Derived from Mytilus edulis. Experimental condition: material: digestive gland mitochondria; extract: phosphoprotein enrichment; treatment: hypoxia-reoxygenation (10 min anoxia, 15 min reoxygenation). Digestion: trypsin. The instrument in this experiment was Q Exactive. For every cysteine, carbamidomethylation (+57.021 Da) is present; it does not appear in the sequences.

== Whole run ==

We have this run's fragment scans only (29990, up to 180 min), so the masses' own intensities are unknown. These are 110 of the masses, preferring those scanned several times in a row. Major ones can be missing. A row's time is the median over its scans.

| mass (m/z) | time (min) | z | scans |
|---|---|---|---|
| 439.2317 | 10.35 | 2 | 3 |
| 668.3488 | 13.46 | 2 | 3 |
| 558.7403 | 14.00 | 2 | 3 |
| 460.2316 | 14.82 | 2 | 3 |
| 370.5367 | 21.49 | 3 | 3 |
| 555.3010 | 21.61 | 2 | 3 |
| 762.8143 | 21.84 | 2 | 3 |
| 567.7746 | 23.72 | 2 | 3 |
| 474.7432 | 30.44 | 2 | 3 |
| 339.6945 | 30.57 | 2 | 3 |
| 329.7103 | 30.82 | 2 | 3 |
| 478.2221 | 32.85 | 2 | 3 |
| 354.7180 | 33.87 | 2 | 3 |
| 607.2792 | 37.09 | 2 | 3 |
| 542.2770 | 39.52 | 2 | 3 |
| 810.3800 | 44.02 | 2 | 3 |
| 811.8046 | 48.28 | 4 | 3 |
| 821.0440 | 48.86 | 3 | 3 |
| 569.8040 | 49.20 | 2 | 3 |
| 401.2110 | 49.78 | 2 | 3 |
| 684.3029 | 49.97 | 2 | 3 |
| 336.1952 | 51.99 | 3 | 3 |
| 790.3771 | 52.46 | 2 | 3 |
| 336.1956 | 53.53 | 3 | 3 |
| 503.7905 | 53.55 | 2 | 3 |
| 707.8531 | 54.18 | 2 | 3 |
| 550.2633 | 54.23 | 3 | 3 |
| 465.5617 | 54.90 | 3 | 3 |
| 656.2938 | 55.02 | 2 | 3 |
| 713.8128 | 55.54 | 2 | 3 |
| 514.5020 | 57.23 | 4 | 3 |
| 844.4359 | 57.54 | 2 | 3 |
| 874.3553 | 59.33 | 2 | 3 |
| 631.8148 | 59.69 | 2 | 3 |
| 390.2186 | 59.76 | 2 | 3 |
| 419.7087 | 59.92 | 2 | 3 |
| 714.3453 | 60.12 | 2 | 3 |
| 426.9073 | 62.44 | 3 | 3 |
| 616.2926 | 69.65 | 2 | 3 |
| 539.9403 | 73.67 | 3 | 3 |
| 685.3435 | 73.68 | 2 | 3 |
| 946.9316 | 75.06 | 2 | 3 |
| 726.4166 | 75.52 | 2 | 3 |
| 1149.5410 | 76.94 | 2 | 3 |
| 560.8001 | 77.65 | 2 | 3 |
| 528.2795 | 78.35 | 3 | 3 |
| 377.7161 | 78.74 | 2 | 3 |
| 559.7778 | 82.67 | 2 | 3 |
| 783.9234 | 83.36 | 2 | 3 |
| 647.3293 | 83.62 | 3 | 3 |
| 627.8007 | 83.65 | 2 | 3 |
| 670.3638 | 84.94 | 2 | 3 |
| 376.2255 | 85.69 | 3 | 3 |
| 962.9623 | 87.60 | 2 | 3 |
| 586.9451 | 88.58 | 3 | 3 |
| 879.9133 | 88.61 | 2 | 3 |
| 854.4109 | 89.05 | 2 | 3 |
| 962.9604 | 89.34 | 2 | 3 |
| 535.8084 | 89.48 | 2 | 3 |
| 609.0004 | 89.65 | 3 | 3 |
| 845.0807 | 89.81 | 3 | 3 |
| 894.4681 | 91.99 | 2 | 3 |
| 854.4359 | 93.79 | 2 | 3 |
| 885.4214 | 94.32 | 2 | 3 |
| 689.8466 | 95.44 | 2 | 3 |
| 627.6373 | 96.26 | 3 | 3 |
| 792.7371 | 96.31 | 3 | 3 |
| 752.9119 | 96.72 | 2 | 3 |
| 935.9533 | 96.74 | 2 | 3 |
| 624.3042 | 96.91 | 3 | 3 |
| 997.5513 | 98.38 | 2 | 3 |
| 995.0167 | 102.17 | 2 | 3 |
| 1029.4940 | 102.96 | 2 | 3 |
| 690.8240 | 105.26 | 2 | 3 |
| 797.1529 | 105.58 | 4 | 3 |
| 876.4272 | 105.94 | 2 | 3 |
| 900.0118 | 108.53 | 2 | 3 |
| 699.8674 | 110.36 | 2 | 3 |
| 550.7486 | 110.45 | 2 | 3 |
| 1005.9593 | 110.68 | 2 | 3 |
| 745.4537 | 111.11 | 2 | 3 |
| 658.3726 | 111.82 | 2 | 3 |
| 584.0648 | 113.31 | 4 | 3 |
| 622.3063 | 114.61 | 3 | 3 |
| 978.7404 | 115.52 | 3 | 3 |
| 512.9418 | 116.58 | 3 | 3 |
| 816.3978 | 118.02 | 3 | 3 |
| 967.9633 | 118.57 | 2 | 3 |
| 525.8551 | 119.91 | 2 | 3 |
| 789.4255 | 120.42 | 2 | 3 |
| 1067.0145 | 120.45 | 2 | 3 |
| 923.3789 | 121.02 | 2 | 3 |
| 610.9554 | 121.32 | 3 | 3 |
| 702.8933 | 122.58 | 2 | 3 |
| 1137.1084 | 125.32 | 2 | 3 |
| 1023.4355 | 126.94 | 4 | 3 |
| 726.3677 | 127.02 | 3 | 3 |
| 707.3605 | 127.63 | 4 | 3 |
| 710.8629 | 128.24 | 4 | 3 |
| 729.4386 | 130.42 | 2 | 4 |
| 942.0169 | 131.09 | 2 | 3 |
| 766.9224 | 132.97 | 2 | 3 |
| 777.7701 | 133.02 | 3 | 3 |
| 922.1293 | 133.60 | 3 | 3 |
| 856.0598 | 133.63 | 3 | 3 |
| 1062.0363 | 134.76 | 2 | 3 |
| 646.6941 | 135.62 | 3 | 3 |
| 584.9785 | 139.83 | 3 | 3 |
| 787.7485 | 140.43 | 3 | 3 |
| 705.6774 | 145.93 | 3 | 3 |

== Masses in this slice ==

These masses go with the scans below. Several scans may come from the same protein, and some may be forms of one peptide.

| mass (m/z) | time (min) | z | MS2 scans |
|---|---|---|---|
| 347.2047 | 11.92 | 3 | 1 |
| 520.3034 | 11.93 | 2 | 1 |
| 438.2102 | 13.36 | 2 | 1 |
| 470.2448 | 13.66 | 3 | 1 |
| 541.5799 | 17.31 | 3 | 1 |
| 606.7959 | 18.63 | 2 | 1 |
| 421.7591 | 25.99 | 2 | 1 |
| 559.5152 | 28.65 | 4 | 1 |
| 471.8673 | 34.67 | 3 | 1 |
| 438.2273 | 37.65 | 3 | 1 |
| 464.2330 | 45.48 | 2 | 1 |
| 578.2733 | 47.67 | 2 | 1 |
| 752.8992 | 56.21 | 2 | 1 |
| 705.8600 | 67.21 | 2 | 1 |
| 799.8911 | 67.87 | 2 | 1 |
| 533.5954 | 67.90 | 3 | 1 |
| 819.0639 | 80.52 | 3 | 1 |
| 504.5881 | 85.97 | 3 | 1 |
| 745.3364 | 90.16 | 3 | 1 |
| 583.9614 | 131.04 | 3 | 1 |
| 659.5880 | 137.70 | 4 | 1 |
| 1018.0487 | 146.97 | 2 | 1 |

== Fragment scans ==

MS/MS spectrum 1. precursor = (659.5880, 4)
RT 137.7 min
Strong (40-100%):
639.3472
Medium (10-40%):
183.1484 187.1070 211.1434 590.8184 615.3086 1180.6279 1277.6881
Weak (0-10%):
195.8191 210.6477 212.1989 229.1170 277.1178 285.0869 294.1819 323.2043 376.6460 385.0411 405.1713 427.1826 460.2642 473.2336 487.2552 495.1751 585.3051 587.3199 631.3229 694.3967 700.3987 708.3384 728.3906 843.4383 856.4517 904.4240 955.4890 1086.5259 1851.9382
Top candidate: DVPIFEQINWDPPKEQLYQFK picked at isotope +1 (90%)
Source protein: 1,4-alpha-glucan branching enzyme (MEDL_23370, A0A8S3RKR2)
Fragment matches:
639.3472,y10^2+
187.1070,a2
1277.6881,y10
590.8184,y9^2+
183.1484,internal-PI-CO
1180.6279,y9
211.1434,internal-PI
585.3051,y4
955.4890,y7
277.1178,internal-FE
487.2552,internal-PIFE
294.1819,y2

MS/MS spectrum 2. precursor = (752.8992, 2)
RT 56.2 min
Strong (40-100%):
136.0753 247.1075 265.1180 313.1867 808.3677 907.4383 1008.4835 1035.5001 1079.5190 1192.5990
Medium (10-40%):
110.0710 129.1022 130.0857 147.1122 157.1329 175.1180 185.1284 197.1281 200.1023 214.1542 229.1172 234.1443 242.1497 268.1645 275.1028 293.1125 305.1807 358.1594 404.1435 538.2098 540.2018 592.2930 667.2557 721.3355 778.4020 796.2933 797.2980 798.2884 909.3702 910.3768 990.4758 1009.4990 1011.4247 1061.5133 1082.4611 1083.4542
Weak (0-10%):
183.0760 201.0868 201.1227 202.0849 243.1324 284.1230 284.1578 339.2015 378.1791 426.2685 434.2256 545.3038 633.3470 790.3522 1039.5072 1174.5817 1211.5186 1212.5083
Top candidate: LAQLATVSEGTEASK (99%)
Source protein: PTPRN (MEDL_47293, A0A8S3TLW6)
Fragment matches:
313.1867,b3
1008.4835,y10
1079.5190,y11
808.3677,y8
907.4383,y9
1192.5990,y12
185.1284,b2
129.1022,y1-H2O
592.2930,y6
147.1122,y1
305.1807,y3
234.1443,y2
157.1329,a2
721.3355,y7
242.1497,internal-QL
200.1023,internal-AQ
1061.5133,y11-H2O
130.0857,y1-NH3
214.1542,internal-QL-CO
990.4758,y10-H2O
183.0760,internal-EA-H2O
426.2685,b4
790.3522,y8-H2O
201.1227,internal-TV
434.2256,y4
201.0868,internal-EA
Another precursor seems to contribute: EYEATLEECCAK (2+), giving b2 293.1125, y3 378.1791, y4 538.2098, y5 667.2557, y6 796.2933

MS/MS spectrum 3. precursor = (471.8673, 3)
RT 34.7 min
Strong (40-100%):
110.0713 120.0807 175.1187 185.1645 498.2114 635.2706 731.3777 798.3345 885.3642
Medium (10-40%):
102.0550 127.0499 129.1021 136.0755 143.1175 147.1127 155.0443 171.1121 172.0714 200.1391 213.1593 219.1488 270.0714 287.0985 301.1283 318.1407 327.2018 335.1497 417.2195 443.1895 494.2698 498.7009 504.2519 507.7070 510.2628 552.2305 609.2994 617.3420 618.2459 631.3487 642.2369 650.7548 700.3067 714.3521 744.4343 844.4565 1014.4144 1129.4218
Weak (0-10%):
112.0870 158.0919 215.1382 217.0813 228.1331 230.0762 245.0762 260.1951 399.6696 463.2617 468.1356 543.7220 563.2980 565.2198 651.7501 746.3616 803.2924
Top candidate: IGNDESYHYCR (99%)
Source protein: 1,4-alpha-glucan branching enzyme (MEDL_23370, A0A8S3RKR2)
Fragment matches:
498.2114,y3
635.2706,y4
885.3642,y6
175.1187,y1
110.0713,Imm-H
798.3345,y5
136.0755,Imm-Y
318.1407,y4^2+
335.1497,y2
498.7009,y7-H2O^2+
1014.4144,y7
172.0714,internal-GN
287.0985,internal-GND
1129.4218,y8
301.1283,internal-YH
650.7548,y10^2+
443.1895,y6^2+
143.1175,a2
507.7070,y7^2+
102.0550,Imm-E
642.2369,y10-NH3^2+
618.2459,y4-NH3
171.1121,b2
399.6696,y5^2+
245.0762,internal-DE
565.2198,y8^2+
217.0813,internal-ES
158.0919,y1-NH3
230.0762,internal-ND
112.0870,Imm-R-NH3

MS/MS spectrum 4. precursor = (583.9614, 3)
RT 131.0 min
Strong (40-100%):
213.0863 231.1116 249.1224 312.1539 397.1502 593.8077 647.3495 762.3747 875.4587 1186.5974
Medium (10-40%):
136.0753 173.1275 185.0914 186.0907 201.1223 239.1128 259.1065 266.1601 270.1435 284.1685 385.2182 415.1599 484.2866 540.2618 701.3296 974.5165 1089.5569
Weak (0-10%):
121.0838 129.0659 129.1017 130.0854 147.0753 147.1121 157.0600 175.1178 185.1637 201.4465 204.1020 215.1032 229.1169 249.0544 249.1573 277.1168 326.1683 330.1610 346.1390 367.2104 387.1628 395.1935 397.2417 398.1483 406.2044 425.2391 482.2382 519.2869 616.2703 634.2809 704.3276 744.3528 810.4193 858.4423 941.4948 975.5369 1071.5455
Top candidate: EFSSLPDVIDYVTHK (99%)
Source protein: SH2 domain-containing protein (MEDL_16512, A0A8S3R4N8)
Fragment matches:
213.0863,internal-PD
762.3747,y6
875.4587,y7
312.1539,internal-PDV
249.1224,a2
647.3495,y5
1186.5974,y10
593.8077,y10^2+
385.2182,y3
1089.5569,y9
974.5165,y8
136.0753,Imm-Y
259.1065,b2-H2O
185.0914,internal-PD-CO
284.1685,y2
239.1128,internal-TH
266.1601,y2-H2O
540.2618,internal-PDVID
484.2866,y4
173.1275,internal-SL-CO
201.1223,internal-SL
346.1390,b3-H2O
129.1017,y1-H2O
277.1168,b2
425.2391,internal-LPDV
1071.5455,y9-H2O
326.1683,internal-LPD
367.2104,y3-H2O
229.1169,internal-ID
147.1121,y1
215.1032,internal-DV
130.0854,y1-NH3

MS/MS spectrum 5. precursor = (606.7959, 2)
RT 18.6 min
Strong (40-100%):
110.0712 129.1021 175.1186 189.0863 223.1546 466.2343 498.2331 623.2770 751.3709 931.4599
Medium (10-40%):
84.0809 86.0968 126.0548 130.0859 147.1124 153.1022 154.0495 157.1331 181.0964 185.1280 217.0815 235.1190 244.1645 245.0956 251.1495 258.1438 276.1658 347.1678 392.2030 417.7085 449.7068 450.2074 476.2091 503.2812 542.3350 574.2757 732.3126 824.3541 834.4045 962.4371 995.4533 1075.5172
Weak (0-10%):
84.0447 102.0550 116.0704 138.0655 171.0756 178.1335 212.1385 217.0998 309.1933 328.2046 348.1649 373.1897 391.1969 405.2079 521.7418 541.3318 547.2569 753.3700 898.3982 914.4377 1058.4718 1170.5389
Top candidate: HIDNTEGGIEK (99%)
Source protein: 1,4-alpha-glucan branching enzyme (MEDL_23370, A0A8S3RKR2)
Fragment matches:
110.0712,Imm-H
129.1021,y1-H2O
223.1546,a2
84.0809,Imm-K-NH3
86.0968,Imm-L/I
962.4371,y9
251.1495,b2
147.1124,y1
1075.5172,y10
824.3541,b8
503.2812,y5
130.0859,y1-NH3
258.1438,y2-H2O
102.0550,Imm-E
84.0447,Imm-E-H2O
348.1649,b3-H2O
Another precursor seems to contribute: SEPM[+15.9949]KFEGDR (2+), giving y1 175.1186, b2 217.0815, y3 347.1678, y4 476.2091, y5 623.2770, y6 751.3709, y8 995.4533

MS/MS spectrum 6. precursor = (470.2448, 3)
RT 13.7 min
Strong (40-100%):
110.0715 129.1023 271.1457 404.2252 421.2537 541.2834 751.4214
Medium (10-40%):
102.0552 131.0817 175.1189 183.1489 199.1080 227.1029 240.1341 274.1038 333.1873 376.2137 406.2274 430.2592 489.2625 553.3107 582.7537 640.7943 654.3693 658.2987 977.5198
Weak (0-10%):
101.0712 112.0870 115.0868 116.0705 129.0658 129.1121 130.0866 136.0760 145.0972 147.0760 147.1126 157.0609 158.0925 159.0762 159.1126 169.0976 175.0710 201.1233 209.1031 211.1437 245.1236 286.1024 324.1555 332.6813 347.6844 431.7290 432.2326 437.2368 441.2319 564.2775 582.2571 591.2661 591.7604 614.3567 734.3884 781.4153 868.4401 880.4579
Top candidate: SSEKPEPLHAASR (99%)
Source protein: PTPRN (MEDL_47293, A0A8S3TLW6)
Fragment matches:
110.0715,Imm-H
404.2252,y4
751.4214,y7
541.2834,y5
271.1457,y5^2+
175.1189,y1
376.2137,y7^2+
553.3107,y10^2+
227.1029,internal-PE
489.2625,y9^2+
199.1080,internal-PE-CO
977.5198,y9
333.1873,y3
658.2987,b6
102.0552,Imm-E
183.1489,internal-PL-CO
131.0817,internal-AS-CO
654.3693,y6
868.4401,b8
245.1236,y2-NH3
159.0762,internal-AS
158.0925,y1-NH3
147.0760,a2
432.2326,y8-H2O^2+ 13C
209.1031,internal-HA
157.0609,b2-H2O
431.7290,y8-H2O^2+
175.0710,b2
286.1024,b3-H2O
324.1555,internal-PEP
880.4579,y8
211.1437,internal-PL
112.0870,Imm-R-NH3
129.1121,Imm-R
437.2368,internal-PEPL
441.2319,y12^3+
734.3884,y7-NH3

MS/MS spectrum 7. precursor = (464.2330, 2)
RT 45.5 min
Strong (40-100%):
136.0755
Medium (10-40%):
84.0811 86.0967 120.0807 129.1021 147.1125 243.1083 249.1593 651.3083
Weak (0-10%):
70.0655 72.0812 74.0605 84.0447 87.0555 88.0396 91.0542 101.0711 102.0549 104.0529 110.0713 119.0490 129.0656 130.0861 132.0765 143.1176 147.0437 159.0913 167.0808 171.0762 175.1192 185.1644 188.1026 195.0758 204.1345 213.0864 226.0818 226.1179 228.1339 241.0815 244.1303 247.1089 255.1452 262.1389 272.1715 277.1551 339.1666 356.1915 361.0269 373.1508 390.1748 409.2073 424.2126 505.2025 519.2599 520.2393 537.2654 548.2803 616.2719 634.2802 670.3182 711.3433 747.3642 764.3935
Top candidate: YLNQFDK (99%)
Source protein: 1,4-alpha-glucan branching enzyme (MEDL_23370, A0A8S3RKR2)
Fragment matches:
136.0755,Imm-Y
86.0967,Imm-L/I
249.1593,a2
120.0807,Imm-F
651.3083,y5
129.1021,y1-H2O
243.1083,internal-NQ
84.0811,Imm-K-NH3
147.1125,y1
409.2073,y3
764.3935,y6
262.1389,y2
130.0861,y1-NH3
634.2802,y5-NH3
84.0447,Imm-Q-NH3
520.2393,y4-NH3
87.0555,Imm-N
101.0711,Imm-Q
277.1551,b2
537.2654,y4
390.1748,internal-NQF
356.1915,internal-LNQ
519.2599,b4
88.0396,Imm-D
228.1339,internal-LN
747.3642,y6-NH3
505.2025,internal-NQFD
244.1303,y2-H2O

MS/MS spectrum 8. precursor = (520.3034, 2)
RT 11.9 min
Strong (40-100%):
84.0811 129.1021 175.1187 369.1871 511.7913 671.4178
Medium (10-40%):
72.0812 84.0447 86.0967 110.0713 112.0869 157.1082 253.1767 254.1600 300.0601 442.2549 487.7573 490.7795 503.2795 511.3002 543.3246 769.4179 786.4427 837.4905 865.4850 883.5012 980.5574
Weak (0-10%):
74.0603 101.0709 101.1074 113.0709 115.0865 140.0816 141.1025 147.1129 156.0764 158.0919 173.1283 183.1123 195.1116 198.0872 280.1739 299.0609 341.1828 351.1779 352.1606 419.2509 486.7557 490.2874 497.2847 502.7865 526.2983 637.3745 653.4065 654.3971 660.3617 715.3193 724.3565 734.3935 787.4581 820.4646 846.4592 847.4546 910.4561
Top candidate: RPDKPASLR (99%)
Source protein: 1,4-alpha-glucan branching enzyme (MEDL_23370, A0A8S3RKR2)
Fragment matches:
511.7913,precursor-NH3^2+
671.4178,y6
84.0811,Imm-K-NH3
369.1871,b3
175.1187,y1
883.5012,y8
157.1082,y1-H2O
543.3246,y5
112.0869,Imm-R-NH3
511.3002,precursor-H2O^2+
254.1600,b2
86.0967,Imm-L/I
786.4427,y7
837.4905,a8
769.4179,y7-NH3
865.4850,b8
442.2549,y8^2+
352.1606,b3-NH3
158.0919,y1-NH3
654.3971,y6-NH3
497.2847,b4
653.4065,y6-H2O
101.1074,Imm-K
526.2983,y5-NH3
351.1779,b3-H2O
734.3935,b7-H2O
341.1828,internal-PDK

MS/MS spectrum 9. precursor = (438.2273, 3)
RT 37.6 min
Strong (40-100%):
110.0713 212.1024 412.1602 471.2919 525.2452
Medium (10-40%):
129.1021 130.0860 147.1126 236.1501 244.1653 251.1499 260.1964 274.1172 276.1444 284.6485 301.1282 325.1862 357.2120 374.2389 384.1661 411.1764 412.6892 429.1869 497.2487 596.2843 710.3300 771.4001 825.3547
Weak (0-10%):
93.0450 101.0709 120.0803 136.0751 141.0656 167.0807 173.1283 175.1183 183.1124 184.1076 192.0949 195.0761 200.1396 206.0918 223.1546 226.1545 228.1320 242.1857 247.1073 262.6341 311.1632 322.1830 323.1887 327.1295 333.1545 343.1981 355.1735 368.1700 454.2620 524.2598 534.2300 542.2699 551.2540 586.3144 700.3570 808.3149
Top candidate: QYHLANDPNLK (99%)
Source protein: 1,4-alpha-glucan branching enzyme (MEDL_23370, A0A8S3RKR2)
Fragment matches:
412.1602,b3-NH3
471.2919,y4
110.0713,Imm-H
212.1024,internal-PN
525.2452,b4-NH3
411.1764,b3-H2O
129.1021,y1-H2O
147.1126,y1
596.2843,b5-NH3
130.0860,y1-NH3
260.1964,y2
374.2389,y3
429.1869,b3
325.1862,internal-PNL
236.1501,y4^2+
825.3547,b7-NH3
274.1172,b2-H2O
357.2120,y3-NH3
710.3300,b6-NH3
771.4001,y7
412.6892,b7-H2O^2+
251.1499,internal-HL
301.1282,internal-YH
200.1396,internal-NL-CO
454.2620,y4-NH3
136.0751,Imm-Y
700.3570,y6
101.0709,a1
184.1076,internal-PN-CO
242.1857,y2-H2O
223.1546,internal-HL-CO
586.3144,y5
524.2598,b4-H2O
327.1295,internal-NDP
542.2699,b4
262.6341,b4-H2O^2+
355.1735,b6-H2O^2+
206.0918,b3-H2O^2+
228.1320,internal-NL

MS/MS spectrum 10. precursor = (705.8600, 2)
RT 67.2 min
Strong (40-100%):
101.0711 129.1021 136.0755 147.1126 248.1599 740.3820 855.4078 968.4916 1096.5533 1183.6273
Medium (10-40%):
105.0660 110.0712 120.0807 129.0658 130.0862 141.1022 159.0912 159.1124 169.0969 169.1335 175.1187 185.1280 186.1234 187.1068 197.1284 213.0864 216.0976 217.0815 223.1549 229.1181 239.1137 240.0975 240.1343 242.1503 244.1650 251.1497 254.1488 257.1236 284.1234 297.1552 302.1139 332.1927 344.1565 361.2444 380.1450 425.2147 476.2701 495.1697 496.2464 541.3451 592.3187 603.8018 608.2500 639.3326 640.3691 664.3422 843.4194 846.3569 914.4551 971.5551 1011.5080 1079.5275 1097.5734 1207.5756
Top candidate: VSQQLDTYDITK (99%)
Source protein: PTPRN (MEDL_47293, A0A8S3TLW6)
Fragment matches:
855.4078,y7
129.1021,y1-H2O
968.4916,y8
101.0711,Imm-Q
147.1126,y1
740.3820,y6
248.1599,y2
136.0755,Imm-Y
1096.5533,y9
1079.5275,y9-NH3
169.0969,b2-H2O
216.0976,internal-SQ
603.8018,y10-H2O^2+
476.2701,y4
361.2444,y3
639.3326,y5
159.1124,a2
495.1697,internal-DTYD
297.1552,b3-H2O
344.1565,internal-SQQ
130.0862,y1-NH3
425.2147,b4-H2O
380.1450,internal-DTY
257.1236,internal-QQ
229.1181,internal-LD
217.0815,internal-DT
187.1068,b2
242.1503,internal-QL
1207.5756,y10-NH3

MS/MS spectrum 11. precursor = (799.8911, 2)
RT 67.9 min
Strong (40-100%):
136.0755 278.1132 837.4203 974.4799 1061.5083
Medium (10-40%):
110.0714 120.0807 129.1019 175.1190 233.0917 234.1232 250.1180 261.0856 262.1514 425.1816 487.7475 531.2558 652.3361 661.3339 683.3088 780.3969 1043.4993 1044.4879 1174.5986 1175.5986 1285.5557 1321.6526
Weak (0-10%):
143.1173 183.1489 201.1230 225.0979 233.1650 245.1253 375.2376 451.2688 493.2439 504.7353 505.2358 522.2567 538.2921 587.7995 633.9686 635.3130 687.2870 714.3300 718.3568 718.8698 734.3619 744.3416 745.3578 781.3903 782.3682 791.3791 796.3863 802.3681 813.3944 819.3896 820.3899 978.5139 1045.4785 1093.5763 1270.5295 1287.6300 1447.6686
Top candidate: YNFLSHGQNYISR (99%)
Source protein: 1,4-alpha-glucan branching enzyme (MEDL_23370, A0A8S3RKR2)
Fragment matches:
1061.5083,y9
278.1132,b2
837.4203,y7
974.4799,y8
136.0755,Imm-Y
425.1816,b3
1175.5986,y10 13C
1174.5986,y10
120.0807,Imm-F
1044.4879,y9-NH3
175.1190,y1
780.3969,y6
110.0714,Imm-H
487.7475,y8^2+
1321.6526,y11
261.0856,b2-NH3
661.3339,y11^2+
531.2558,y9^2+
250.1180,a2
1043.4993,y9-H2O
652.3361,y5
262.1514,y2
791.3791,precursor-NH3^2+
225.0979,internal-SH
587.7995,y10^2+
820.3899,y7-NH3
718.3568,y12^2+
635.3130,y5-NH3
201.1230,internal-LS
245.1253,y2-NH3
744.3416,b6-H2O
538.2921,y4
819.3896,b7
375.2376,y3
522.2567,y9-H2O^2+

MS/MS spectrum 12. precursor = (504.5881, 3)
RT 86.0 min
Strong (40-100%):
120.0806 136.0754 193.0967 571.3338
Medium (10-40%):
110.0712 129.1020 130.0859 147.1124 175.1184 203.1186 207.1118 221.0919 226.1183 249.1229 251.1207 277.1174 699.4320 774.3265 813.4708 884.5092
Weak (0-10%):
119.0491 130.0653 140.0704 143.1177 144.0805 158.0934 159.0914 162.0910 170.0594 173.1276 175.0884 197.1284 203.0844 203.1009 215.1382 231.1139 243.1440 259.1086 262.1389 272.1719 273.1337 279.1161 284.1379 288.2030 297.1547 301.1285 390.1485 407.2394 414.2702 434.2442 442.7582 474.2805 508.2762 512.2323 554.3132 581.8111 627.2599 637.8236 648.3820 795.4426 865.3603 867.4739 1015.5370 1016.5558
Top candidate: GYEFMANKPWLR (99%)
Source protein: APMAP (MEDL_41583, A0A8S3T417)
Fragment matches:
136.0754,Imm-Y
193.0967,a2
571.3338,y4
120.0806,Imm-F
884.5092,y7
175.1184,y1
249.1229,internal-EF-CO
813.4708,y6
221.0919,b2
699.4320,y5
277.1174,internal-EF
251.1207,internal-FM-CO
554.3132,y4-NH3
474.2805,y3
508.2762,y8^2+
159.0914,Imm-W
581.8111,y9^2+
867.4739,y7-NH3
284.1379,internal-PW
442.7582,y7^2+
243.1440,internal-NK
175.0884,internal-MA-CO
158.0934,y1-NH3
637.8236,y10-NH3^2+
407.2394,y6^2+
279.1161,internal-FM
203.0844,internal-MA
288.2030,y2
259.1086,internal-EF-H2O
434.2442,y7-NH3^2+

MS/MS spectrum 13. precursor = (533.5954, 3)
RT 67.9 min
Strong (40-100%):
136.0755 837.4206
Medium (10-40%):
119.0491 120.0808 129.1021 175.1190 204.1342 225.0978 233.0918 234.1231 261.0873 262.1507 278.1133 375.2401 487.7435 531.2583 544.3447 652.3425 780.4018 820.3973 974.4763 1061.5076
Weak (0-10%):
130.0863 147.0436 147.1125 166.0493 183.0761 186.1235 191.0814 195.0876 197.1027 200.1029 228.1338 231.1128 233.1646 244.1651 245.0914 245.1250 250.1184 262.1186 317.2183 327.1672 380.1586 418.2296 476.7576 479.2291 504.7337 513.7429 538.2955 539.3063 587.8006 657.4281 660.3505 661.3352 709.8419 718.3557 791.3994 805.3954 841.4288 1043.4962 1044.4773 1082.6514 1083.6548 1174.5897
Same neutral mass as scan 11, at another charge and at about the same time. Recurring here: that scan's y8, y8^2+, y9, y9^2+, y10, y10^2+, y11^2+ and y12^2+.
Top candidate: YNFLSHGQNYISR (99%)
Source protein: 1,4-alpha-glucan branching enzyme (MEDL_23370, A0A8S3RKR2)
Fragment matches:
136.0755,Imm-Y
837.4206,y7
487.7435,y8^2+
1061.5076,y9
120.0808,Imm-F
225.0978,internal-SH
974.4763,y8
652.3425,y5
531.2583,y9^2+
278.1133,b2
262.1507,y2
820.3973,y7-NH3
780.4018,y6
234.1231,internal-NF-CO
175.1190,y1
261.0873,b2-NH3
538.2955,y4
661.3352,y11^2+
709.8419,y12-NH3^2+
587.8006,y10^2+
1044.4773,y9-NH3
1174.5897,y10
262.1186,internal-NF
718.3557,y12^2+
245.1250,y2-NH3
197.1027,internal-SH-CO
195.0876,internal-HG
250.1184,a2
1043.4962,y9-H2O
479.2291,y8-NH3^2+

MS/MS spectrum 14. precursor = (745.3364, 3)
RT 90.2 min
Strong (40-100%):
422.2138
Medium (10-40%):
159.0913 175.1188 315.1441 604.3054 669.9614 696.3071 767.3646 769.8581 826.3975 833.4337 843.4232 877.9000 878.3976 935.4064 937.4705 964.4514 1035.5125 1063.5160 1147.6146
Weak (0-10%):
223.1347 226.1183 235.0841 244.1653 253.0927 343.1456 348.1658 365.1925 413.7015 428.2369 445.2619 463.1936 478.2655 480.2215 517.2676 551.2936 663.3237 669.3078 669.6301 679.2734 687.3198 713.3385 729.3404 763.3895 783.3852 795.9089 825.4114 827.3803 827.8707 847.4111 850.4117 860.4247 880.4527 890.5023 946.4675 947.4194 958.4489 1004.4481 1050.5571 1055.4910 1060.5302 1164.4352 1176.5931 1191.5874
Top candidate: LNHDTDFFTANDPWDNRR (90%)
Source protein: 1,4-alpha-glucan branching enzyme (MEDL_23370, A0A8S3RKR2)
Fragment matches:
422.2138,y6^2+
935.4064,y15^2+
843.4232,y6
826.3975,y6-NH3
159.0913,Imm-W
878.3976,y14^2+ 13C
669.9614,y16^3+ 13C
175.1188,y1
877.9000,y14^2+
769.8581,y12^2+
413.7015,y6-NH3^2+
825.4114,y6-H2O
253.0927,internal-HD
223.1347,y3^2+
445.2619,y3
687.3198,y11-H2O^2+
428.2369,y3-NH3
669.3078,internal-PWDNR
827.3803,y13^2+
669.6301,y16^3+
463.1936,b4-NH3
729.3404,y5-NH3
958.4489,y7
365.1925,b3
679.2734,b6-NH3
480.2215,b4
348.1658,b3-NH3

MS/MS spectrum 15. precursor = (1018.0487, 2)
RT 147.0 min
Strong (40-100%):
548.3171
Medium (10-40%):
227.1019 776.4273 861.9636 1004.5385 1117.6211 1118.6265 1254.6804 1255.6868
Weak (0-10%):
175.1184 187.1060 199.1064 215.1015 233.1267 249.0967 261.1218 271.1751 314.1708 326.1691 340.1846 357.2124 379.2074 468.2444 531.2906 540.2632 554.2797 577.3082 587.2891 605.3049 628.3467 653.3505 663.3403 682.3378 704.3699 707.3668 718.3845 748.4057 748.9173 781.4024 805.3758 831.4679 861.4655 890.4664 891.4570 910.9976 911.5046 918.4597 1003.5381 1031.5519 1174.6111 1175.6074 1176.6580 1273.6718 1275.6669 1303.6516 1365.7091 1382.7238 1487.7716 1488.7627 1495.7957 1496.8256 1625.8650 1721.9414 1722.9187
Top candidate: VDVPEIQHLLDLDPYLR (99%)
Source protein: 1,4-alpha-glucan branching enzyme (MEDL_23370, A0A8S3RKR2)
Fragment matches:
548.3171,y4
861.9636,y14^2+ 13C
1255.6868,y10 13C
1254.6804,y10
1004.5385,y8
227.1019,internal-PE
1118.6265,y9 13C
1117.6211,y9
776.4273,y6
1382.7238,y11
861.4655,y14^2+
891.4570,y7
340.1846,internal-PEI
1488.7627,b13 13C
468.2444,internal-PEIQ
175.1184,y1
1487.7716,b13
1721.9414,y14
918.4597,b8
718.3845,internal-PEIQHL
531.2906,y4-NH3
605.3049,internal-PEIQH
1365.7091,y11-NH3
1031.5519,b9
215.1015,b2
663.3403,y5
890.4664,a8
199.1064,internal-PE-CO
910.9976,y15^2+
187.1060,a2
326.1691,internal-VPE
379.2074,internal-IQH
261.1218,internal-PY
781.4024,b7
233.1267,internal-PY-CO
540.2632,b5
314.1708,b3
271.1751,y2-NH3
653.3505,b6
748.4057,y12^2+

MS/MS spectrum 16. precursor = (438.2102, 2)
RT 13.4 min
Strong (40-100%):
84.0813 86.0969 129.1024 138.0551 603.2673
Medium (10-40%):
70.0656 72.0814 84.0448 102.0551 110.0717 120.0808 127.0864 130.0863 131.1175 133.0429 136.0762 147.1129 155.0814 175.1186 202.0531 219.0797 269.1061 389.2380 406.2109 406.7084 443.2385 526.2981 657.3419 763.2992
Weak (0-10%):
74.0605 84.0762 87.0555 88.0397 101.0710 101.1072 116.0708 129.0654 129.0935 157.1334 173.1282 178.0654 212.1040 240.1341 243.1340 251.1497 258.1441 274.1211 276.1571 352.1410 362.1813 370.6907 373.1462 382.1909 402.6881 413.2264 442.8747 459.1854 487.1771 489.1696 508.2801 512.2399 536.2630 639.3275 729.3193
Top candidate: AM[+15.9949]MHLEK (99%)
Source protein: 1,4-alpha-glucan branching enzyme (MEDL_23370, A0A8S3RKR2)
Fragment matches:
86.0969,Imm-L/I
84.0813,Imm-K-NH3
129.1024,y1-H2O
147.1129,y1
110.0717,Imm-H
130.0863,y1-NH3
155.0814,b2-CH4SO
84.0448,Imm-E-H2O
657.3419,y5
102.0551,Imm-E
526.2981,y4
219.0797,b2
389.2380,y3
406.2109,precursor-CH4SO^2+
382.1909,internal-MHL
258.1441,y2-H2O
536.2630,b5-CH4SO
402.6881,y6^2+
370.6907,y6-CH4SO^2+
487.1771,b4
101.1072,Imm-K
276.1571,y2
459.1854,a4
639.3275,y5-H2O
508.2801,y4-H2O
729.3193,b6

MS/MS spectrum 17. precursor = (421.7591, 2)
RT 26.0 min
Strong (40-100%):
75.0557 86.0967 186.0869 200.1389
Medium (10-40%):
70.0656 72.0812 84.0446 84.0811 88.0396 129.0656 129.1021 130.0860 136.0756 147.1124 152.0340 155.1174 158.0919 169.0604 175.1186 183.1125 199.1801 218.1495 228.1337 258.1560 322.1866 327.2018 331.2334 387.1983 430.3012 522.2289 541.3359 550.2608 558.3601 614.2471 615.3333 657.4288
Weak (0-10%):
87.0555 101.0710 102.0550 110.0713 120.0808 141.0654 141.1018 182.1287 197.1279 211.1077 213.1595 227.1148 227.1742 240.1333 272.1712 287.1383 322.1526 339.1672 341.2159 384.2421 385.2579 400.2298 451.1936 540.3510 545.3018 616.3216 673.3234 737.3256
Top candidate: GQVQVLAK (99%)
Source protein: APMAP (MEDL_41583, A0A8S3T417)
Fragment matches:
86.0967,Imm-L/I
200.1389,y2-H2O
186.0869,b2
169.0604,b2-NH3
129.1021,y1-H2O
72.0812,Imm-V
657.4288,y6
147.1124,y1
218.1495,y2
331.2334,y3
84.0811,Imm-K-NH3
327.2018,internal-VQV
84.0446,Imm-Q-NH3
430.3012,y4
130.0860,y1-NH3
558.3601,y5
541.3359,y5-NH3
158.0919,a2
101.0710,Imm-Q
341.2159,internal-QVL

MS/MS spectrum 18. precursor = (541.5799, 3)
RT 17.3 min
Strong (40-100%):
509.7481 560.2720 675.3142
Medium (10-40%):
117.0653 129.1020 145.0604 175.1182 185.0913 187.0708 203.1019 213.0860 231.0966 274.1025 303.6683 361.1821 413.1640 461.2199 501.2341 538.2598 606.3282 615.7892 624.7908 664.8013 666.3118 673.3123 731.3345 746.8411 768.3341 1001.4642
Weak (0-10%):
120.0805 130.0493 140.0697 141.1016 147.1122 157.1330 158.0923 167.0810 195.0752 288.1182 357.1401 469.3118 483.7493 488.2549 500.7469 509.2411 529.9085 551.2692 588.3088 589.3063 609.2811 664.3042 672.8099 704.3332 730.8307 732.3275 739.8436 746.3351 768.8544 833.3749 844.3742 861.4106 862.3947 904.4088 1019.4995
Top candidate: SGETETPAEDTSSRR (99%)
Source protein: Uncharacterized protein (MEDL_13136, A0A8S3QTW6)
Fragment matches:
509.7481,y9^2+
675.3142,y12^2+
560.2720,y10^2+
175.1182,y1
624.7908,y11^2+
303.6683,y5^2+
145.0604,b2
231.0966,internal-ET
615.7892,y11-H2O^2+
501.2341,y9-NH3^2+
606.3282,y5
1001.4642,y9-NH3
187.0708,internal-GE
274.1025,b3
213.0860,internal-ET-H2O
461.2199,y8^2+
413.1640,internal-PAED
361.1821,y6^2+
203.1019,internal-ET-CO
117.0653,a2
666.3118,y12-H2O^2+
730.8307,y13-H2O^2+
904.4088,y8-NH3
589.3063,y5-NH3
833.3749,y7-NH3
739.8436,y13^2+
704.3332,y6-NH3
500.7469,y9-H2O^2+
551.2692,y10-H2O^2+
288.1182,internal-GET
158.0923,y1-NH3
488.2549,y4-NH3
357.1401,b4-H2O

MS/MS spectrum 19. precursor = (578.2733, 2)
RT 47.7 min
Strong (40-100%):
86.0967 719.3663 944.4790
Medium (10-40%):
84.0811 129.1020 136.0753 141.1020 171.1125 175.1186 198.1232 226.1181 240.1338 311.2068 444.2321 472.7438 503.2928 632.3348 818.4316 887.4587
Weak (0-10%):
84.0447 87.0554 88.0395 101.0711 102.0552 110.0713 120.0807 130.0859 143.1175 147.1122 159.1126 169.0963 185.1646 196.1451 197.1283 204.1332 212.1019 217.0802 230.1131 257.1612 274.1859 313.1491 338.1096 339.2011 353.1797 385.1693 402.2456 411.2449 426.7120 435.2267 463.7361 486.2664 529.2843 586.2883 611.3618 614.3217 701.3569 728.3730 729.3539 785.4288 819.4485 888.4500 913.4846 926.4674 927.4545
Top candidate: IGS[+79.9663]VSETQVR (99%)
Source protein: PTPRN (MEDL_47293, A0A8S3TLW6)
Fragment matches:
719.3663,y6
86.0967,Imm-L/I
944.4790,y9-H3PO4
240.1338,b3-H3PO4
444.2321,y8-H3PO4^2+
503.2928,y4
175.1186,y1
632.3348,y5
887.4587,y8-H3PO4
171.1125,b2
818.4316,y7
472.7438,y9-H3PO4^2+
84.0447,Imm-E-H2O
101.0711,Imm-Q
402.2456,y3
274.1859,y2
339.2011,b4-H3PO4
338.1096,b3
143.1175,a2
701.3569,y6-H2O
529.2843,precursor-H3PO4^2+
230.1131,internal-TQ
102.0552,Imm-E
486.2664,y4-NH3
257.1612,y2-NH3
614.3217,y5-H2O
217.0802,internal-SE
212.1019,internal-TQ-H2O

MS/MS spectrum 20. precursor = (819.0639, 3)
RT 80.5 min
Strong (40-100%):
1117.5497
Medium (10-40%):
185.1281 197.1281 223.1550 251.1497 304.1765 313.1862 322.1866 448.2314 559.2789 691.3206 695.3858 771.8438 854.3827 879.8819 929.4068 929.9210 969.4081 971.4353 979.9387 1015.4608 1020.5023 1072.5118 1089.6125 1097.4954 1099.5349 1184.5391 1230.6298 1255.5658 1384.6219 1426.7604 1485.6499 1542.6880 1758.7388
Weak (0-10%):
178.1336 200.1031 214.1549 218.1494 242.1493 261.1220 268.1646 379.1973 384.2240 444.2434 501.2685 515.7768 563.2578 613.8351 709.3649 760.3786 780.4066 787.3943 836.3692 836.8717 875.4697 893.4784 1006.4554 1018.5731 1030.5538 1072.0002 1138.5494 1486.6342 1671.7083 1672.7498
Relative to scan 2, the neutral mass is about 950.39 Da heavier. Recurring here: that scan's b2 and b3. Shifted by that mass: that scan's y1 to 1097.4954 (y8 here), y2 to 1184.5391 (y9 here), y3 to 1255.5658 (y10 here), y4 to 1384.6219 (y11 here), y6 to 1542.6880 (y13 here).
Top candidate: LAQLATVSEGTEASKDYQDLCR (99%)
Source protein: PTPRN (MEDL_47293, A0A8S3TLW6)
Fragment matches:
313.1862,b3
879.8819,y15^2+
854.3827,y6
1184.5391,y9
969.4081,y7
1015.4608,y18^2+
448.2314,y3
1255.5658,y10
1542.6880,y13
979.9387,y17^2+
771.8438,y13^2+
1758.7388,y15
1384.6219,y11
185.1281,b2
1097.4954,y8
929.4068,y16^2+
971.4353,y17-NH3^2+
691.3206,y5
1485.6499,y12
200.1031,internal-AQ
1072.0002,y19^2+
836.8717,y14^2+ 13C
563.2578,y4
1006.4554,y18-H2O^2+
1671.7083,y14
836.3692,y14^2+
242.1493,internal-QL
214.1549,internal-QL-CO
384.2240,internal-AQLA

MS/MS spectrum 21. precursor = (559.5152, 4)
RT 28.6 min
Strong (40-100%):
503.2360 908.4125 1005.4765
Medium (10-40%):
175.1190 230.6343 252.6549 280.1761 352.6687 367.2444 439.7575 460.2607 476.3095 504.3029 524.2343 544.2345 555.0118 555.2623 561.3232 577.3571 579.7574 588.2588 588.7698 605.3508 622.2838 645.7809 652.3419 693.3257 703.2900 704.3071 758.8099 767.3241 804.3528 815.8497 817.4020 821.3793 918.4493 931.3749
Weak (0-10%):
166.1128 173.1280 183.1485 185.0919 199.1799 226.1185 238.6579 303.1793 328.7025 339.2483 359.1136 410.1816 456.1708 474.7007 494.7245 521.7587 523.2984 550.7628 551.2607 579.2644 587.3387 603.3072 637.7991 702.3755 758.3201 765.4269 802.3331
Top candidate: RPIHTPQDDQVEDEDERR (99%)
Source protein: APMAP (MEDL_41583, A0A8S3T417)
Fragment matches:
815.8497,y13^2+
703.2900,y11^2+
504.3029,b4
367.2444,b3
230.6343,y3^2+
758.8099,y12-NH3^2+
555.2623,precursor-NH3^4+
767.3241,y12^2+
588.2588,y9^2+
175.1190,y1
645.7809,y10^2+
352.6687,y5^2+
252.6549,b4^2+
555.0118,precursor-H2O^4+
605.3508,b5
544.2345,y13^3+
577.3571,a5
579.7574,y9-NH3^2+
476.3095,a4
460.2607,y3
931.3749,y7-NH3
524.2343,y8^2+
303.1793,b5^2+
166.1128,y2^2+
587.3387,b5-H2O
521.7587,b9-H2O^2+
758.3201,y12-H2O^2+
339.2483,a3
226.1185,internal-PQ
410.1816,y6^2+
802.3331,y6-NH3
579.2644,y9-H2O^2+
456.1708,internal-PQDD
474.7007,y7^2+

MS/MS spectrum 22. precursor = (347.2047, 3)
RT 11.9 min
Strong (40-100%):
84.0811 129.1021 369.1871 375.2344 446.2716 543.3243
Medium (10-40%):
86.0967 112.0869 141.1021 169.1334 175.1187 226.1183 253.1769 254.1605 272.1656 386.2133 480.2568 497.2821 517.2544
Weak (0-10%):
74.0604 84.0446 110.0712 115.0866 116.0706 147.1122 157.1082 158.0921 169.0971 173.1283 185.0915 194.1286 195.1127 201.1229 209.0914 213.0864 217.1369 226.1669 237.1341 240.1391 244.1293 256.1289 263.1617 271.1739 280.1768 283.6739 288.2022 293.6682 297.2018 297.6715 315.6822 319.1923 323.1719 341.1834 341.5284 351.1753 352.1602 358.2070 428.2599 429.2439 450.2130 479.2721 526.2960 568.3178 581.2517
The same neutral mass as scan 8, in a different charge state and at about the same time. Recurring here: scan 8's b2, b3, b4, y1 and y5.
Top candidate: RPDKPASLR (99%)
Source protein: 1,4-alpha-glucan branching enzyme (MEDL_23370, A0A8S3RKR2)
Fragment matches:
446.2716,y4
543.3243,y5
375.2344,y3
369.1871,b3
84.0811,Imm-K-NH3
86.0967,Imm-L/I
272.1656,y5^2+
497.2821,b4
175.1187,y1
254.1605,b2
480.2568,b4-NH3
141.1021,internal-PA-CO
112.0869,Imm-R-NH3
157.1082,y1-H2O
351.1753,b3-H2O
169.0971,internal-PA
352.1602,b3-NH3
288.2022,y2
237.1341,b2-NH3
341.5284,precursor-NH3^3+
428.2599,y4-H2O
297.6715,b5^2+
173.1283,internal-SL-CO
271.1739,y2-NH3
158.0921,y1-NH3
526.2960,y5-NH3
479.2721,b4-H2O
429.2439,y4-NH3
226.1669,a2
256.1289,internal-PAS
358.2070,y3-NH3
240.1391,b4-H2O^2+
185.0915,internal-PD-CO
213.0864,internal-PD
263.1617,y5-H2O^2+
201.1229,internal-SL
244.1293,internal-DK
341.1834,internal-PDK

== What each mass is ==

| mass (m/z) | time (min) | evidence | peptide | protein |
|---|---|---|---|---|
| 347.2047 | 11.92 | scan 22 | RPDKPASLR | 1,4-alpha-glucan branching enzyme (A0A8S3RKR2) |
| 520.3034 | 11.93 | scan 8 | RPDKPASLR | 1,4-alpha-glucan branching enzyme (A0A8S3RKR2) |
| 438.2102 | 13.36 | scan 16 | AM[+15.9949]MHLEK | 1,4-alpha-glucan branching enzyme (A0A8S3RKR2) |
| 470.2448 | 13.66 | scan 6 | SSEKPEPLHAASR | PTPRN (A0A8S3TLW6) |
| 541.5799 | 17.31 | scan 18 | SGETETPAEDTSSRR | Uncharacterized protein (A0A8S3QTW6) |
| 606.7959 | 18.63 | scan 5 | HIDNTEGGIEK | 1,4-alpha-glucan branching enzyme (A0A8S3RKR2) |
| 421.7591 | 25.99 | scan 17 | GQVQVLAK | APMAP (A0A8S3T417) |
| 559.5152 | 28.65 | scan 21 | RPIHTPQDDQVEDEDERR | APMAP (A0A8S3T417) |
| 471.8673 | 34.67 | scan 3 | IGNDESYHYCR | 1,4-alpha-glucan branching enzyme (A0A8S3RKR2) |
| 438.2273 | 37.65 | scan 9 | QYHLANDPNLK | 1,4-alpha-glucan branching enzyme (A0A8S3RKR2) |
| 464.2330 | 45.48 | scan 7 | YLNQFDK | 1,4-alpha-glucan branching enzyme (A0A8S3RKR2) |
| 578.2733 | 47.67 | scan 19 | IGS[+79.9663]VSETQVR | PTPRN (A0A8S3TLW6) |
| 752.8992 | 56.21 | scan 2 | LAQLATVSEGTEASK | PTPRN (A0A8S3TLW6) |
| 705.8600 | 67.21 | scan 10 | VSQQLDTYDITK | PTPRN (A0A8S3TLW6) |
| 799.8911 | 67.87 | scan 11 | YNFLSHGQNYISR | 1,4-alpha-glucan branching enzyme (A0A8S3RKR2) |
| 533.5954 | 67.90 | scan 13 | YNFLSHGQNYISR | 1,4-alpha-glucan branching enzyme (A0A8S3RKR2) |
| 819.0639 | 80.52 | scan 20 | LAQLATVSEGTEASKDYQDLCR | PTPRN (A0A8S3TLW6) |
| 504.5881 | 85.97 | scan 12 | GYEFMANKPWLR | APMAP (A0A8S3T417) |
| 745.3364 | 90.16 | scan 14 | LNHDTDFFTANDPWDNRR | 1,4-alpha-glucan branching enzyme (A0A8S3RKR2) |
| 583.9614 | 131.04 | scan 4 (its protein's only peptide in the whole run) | EFSSLPDVIDYVTHK | SH2 domain-containing protein (A0A8S3R4N8) (rests on one peptide) |
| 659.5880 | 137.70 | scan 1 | DVPIFEQINWDPPKEQLYQFK picked at isotope +1 | 1,4-alpha-glucan branching enzyme (A0A8S3RKR2) |
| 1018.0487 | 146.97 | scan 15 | VDVPEIQHLLDLDPYLR | 1,4-alpha-glucan branching enzyme (A0A8S3RKR2) |

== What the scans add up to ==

- Scans 1, 3, 5, 7, 8, 9, 11, 13, 14, 15, 16 and 22: 10 peptides of 1,4-alpha-glucan branching enzyme (MEDL_23370, A0A8S3RKR2). These scans cover residues 8-24, 43-53, 154-174, 177-185, 542-552, 554-564, 567-580, 582-594 and 652-669 of its 688 residues.
- Scans 2, 6, 10, 19 and 20: 5 peptides of PTPRN (MEDL_47293, A0A8S3TLW6). These scans cover residues 438-449, 571-592 and 599-621 of its 933 residues.
- Scans 12, 17 and 21: 3 peptides of APMAP (MEDL_41583, A0A8S3T417). These scans cover residues 8-25, 120-127 and 319-330 of its 406 residues.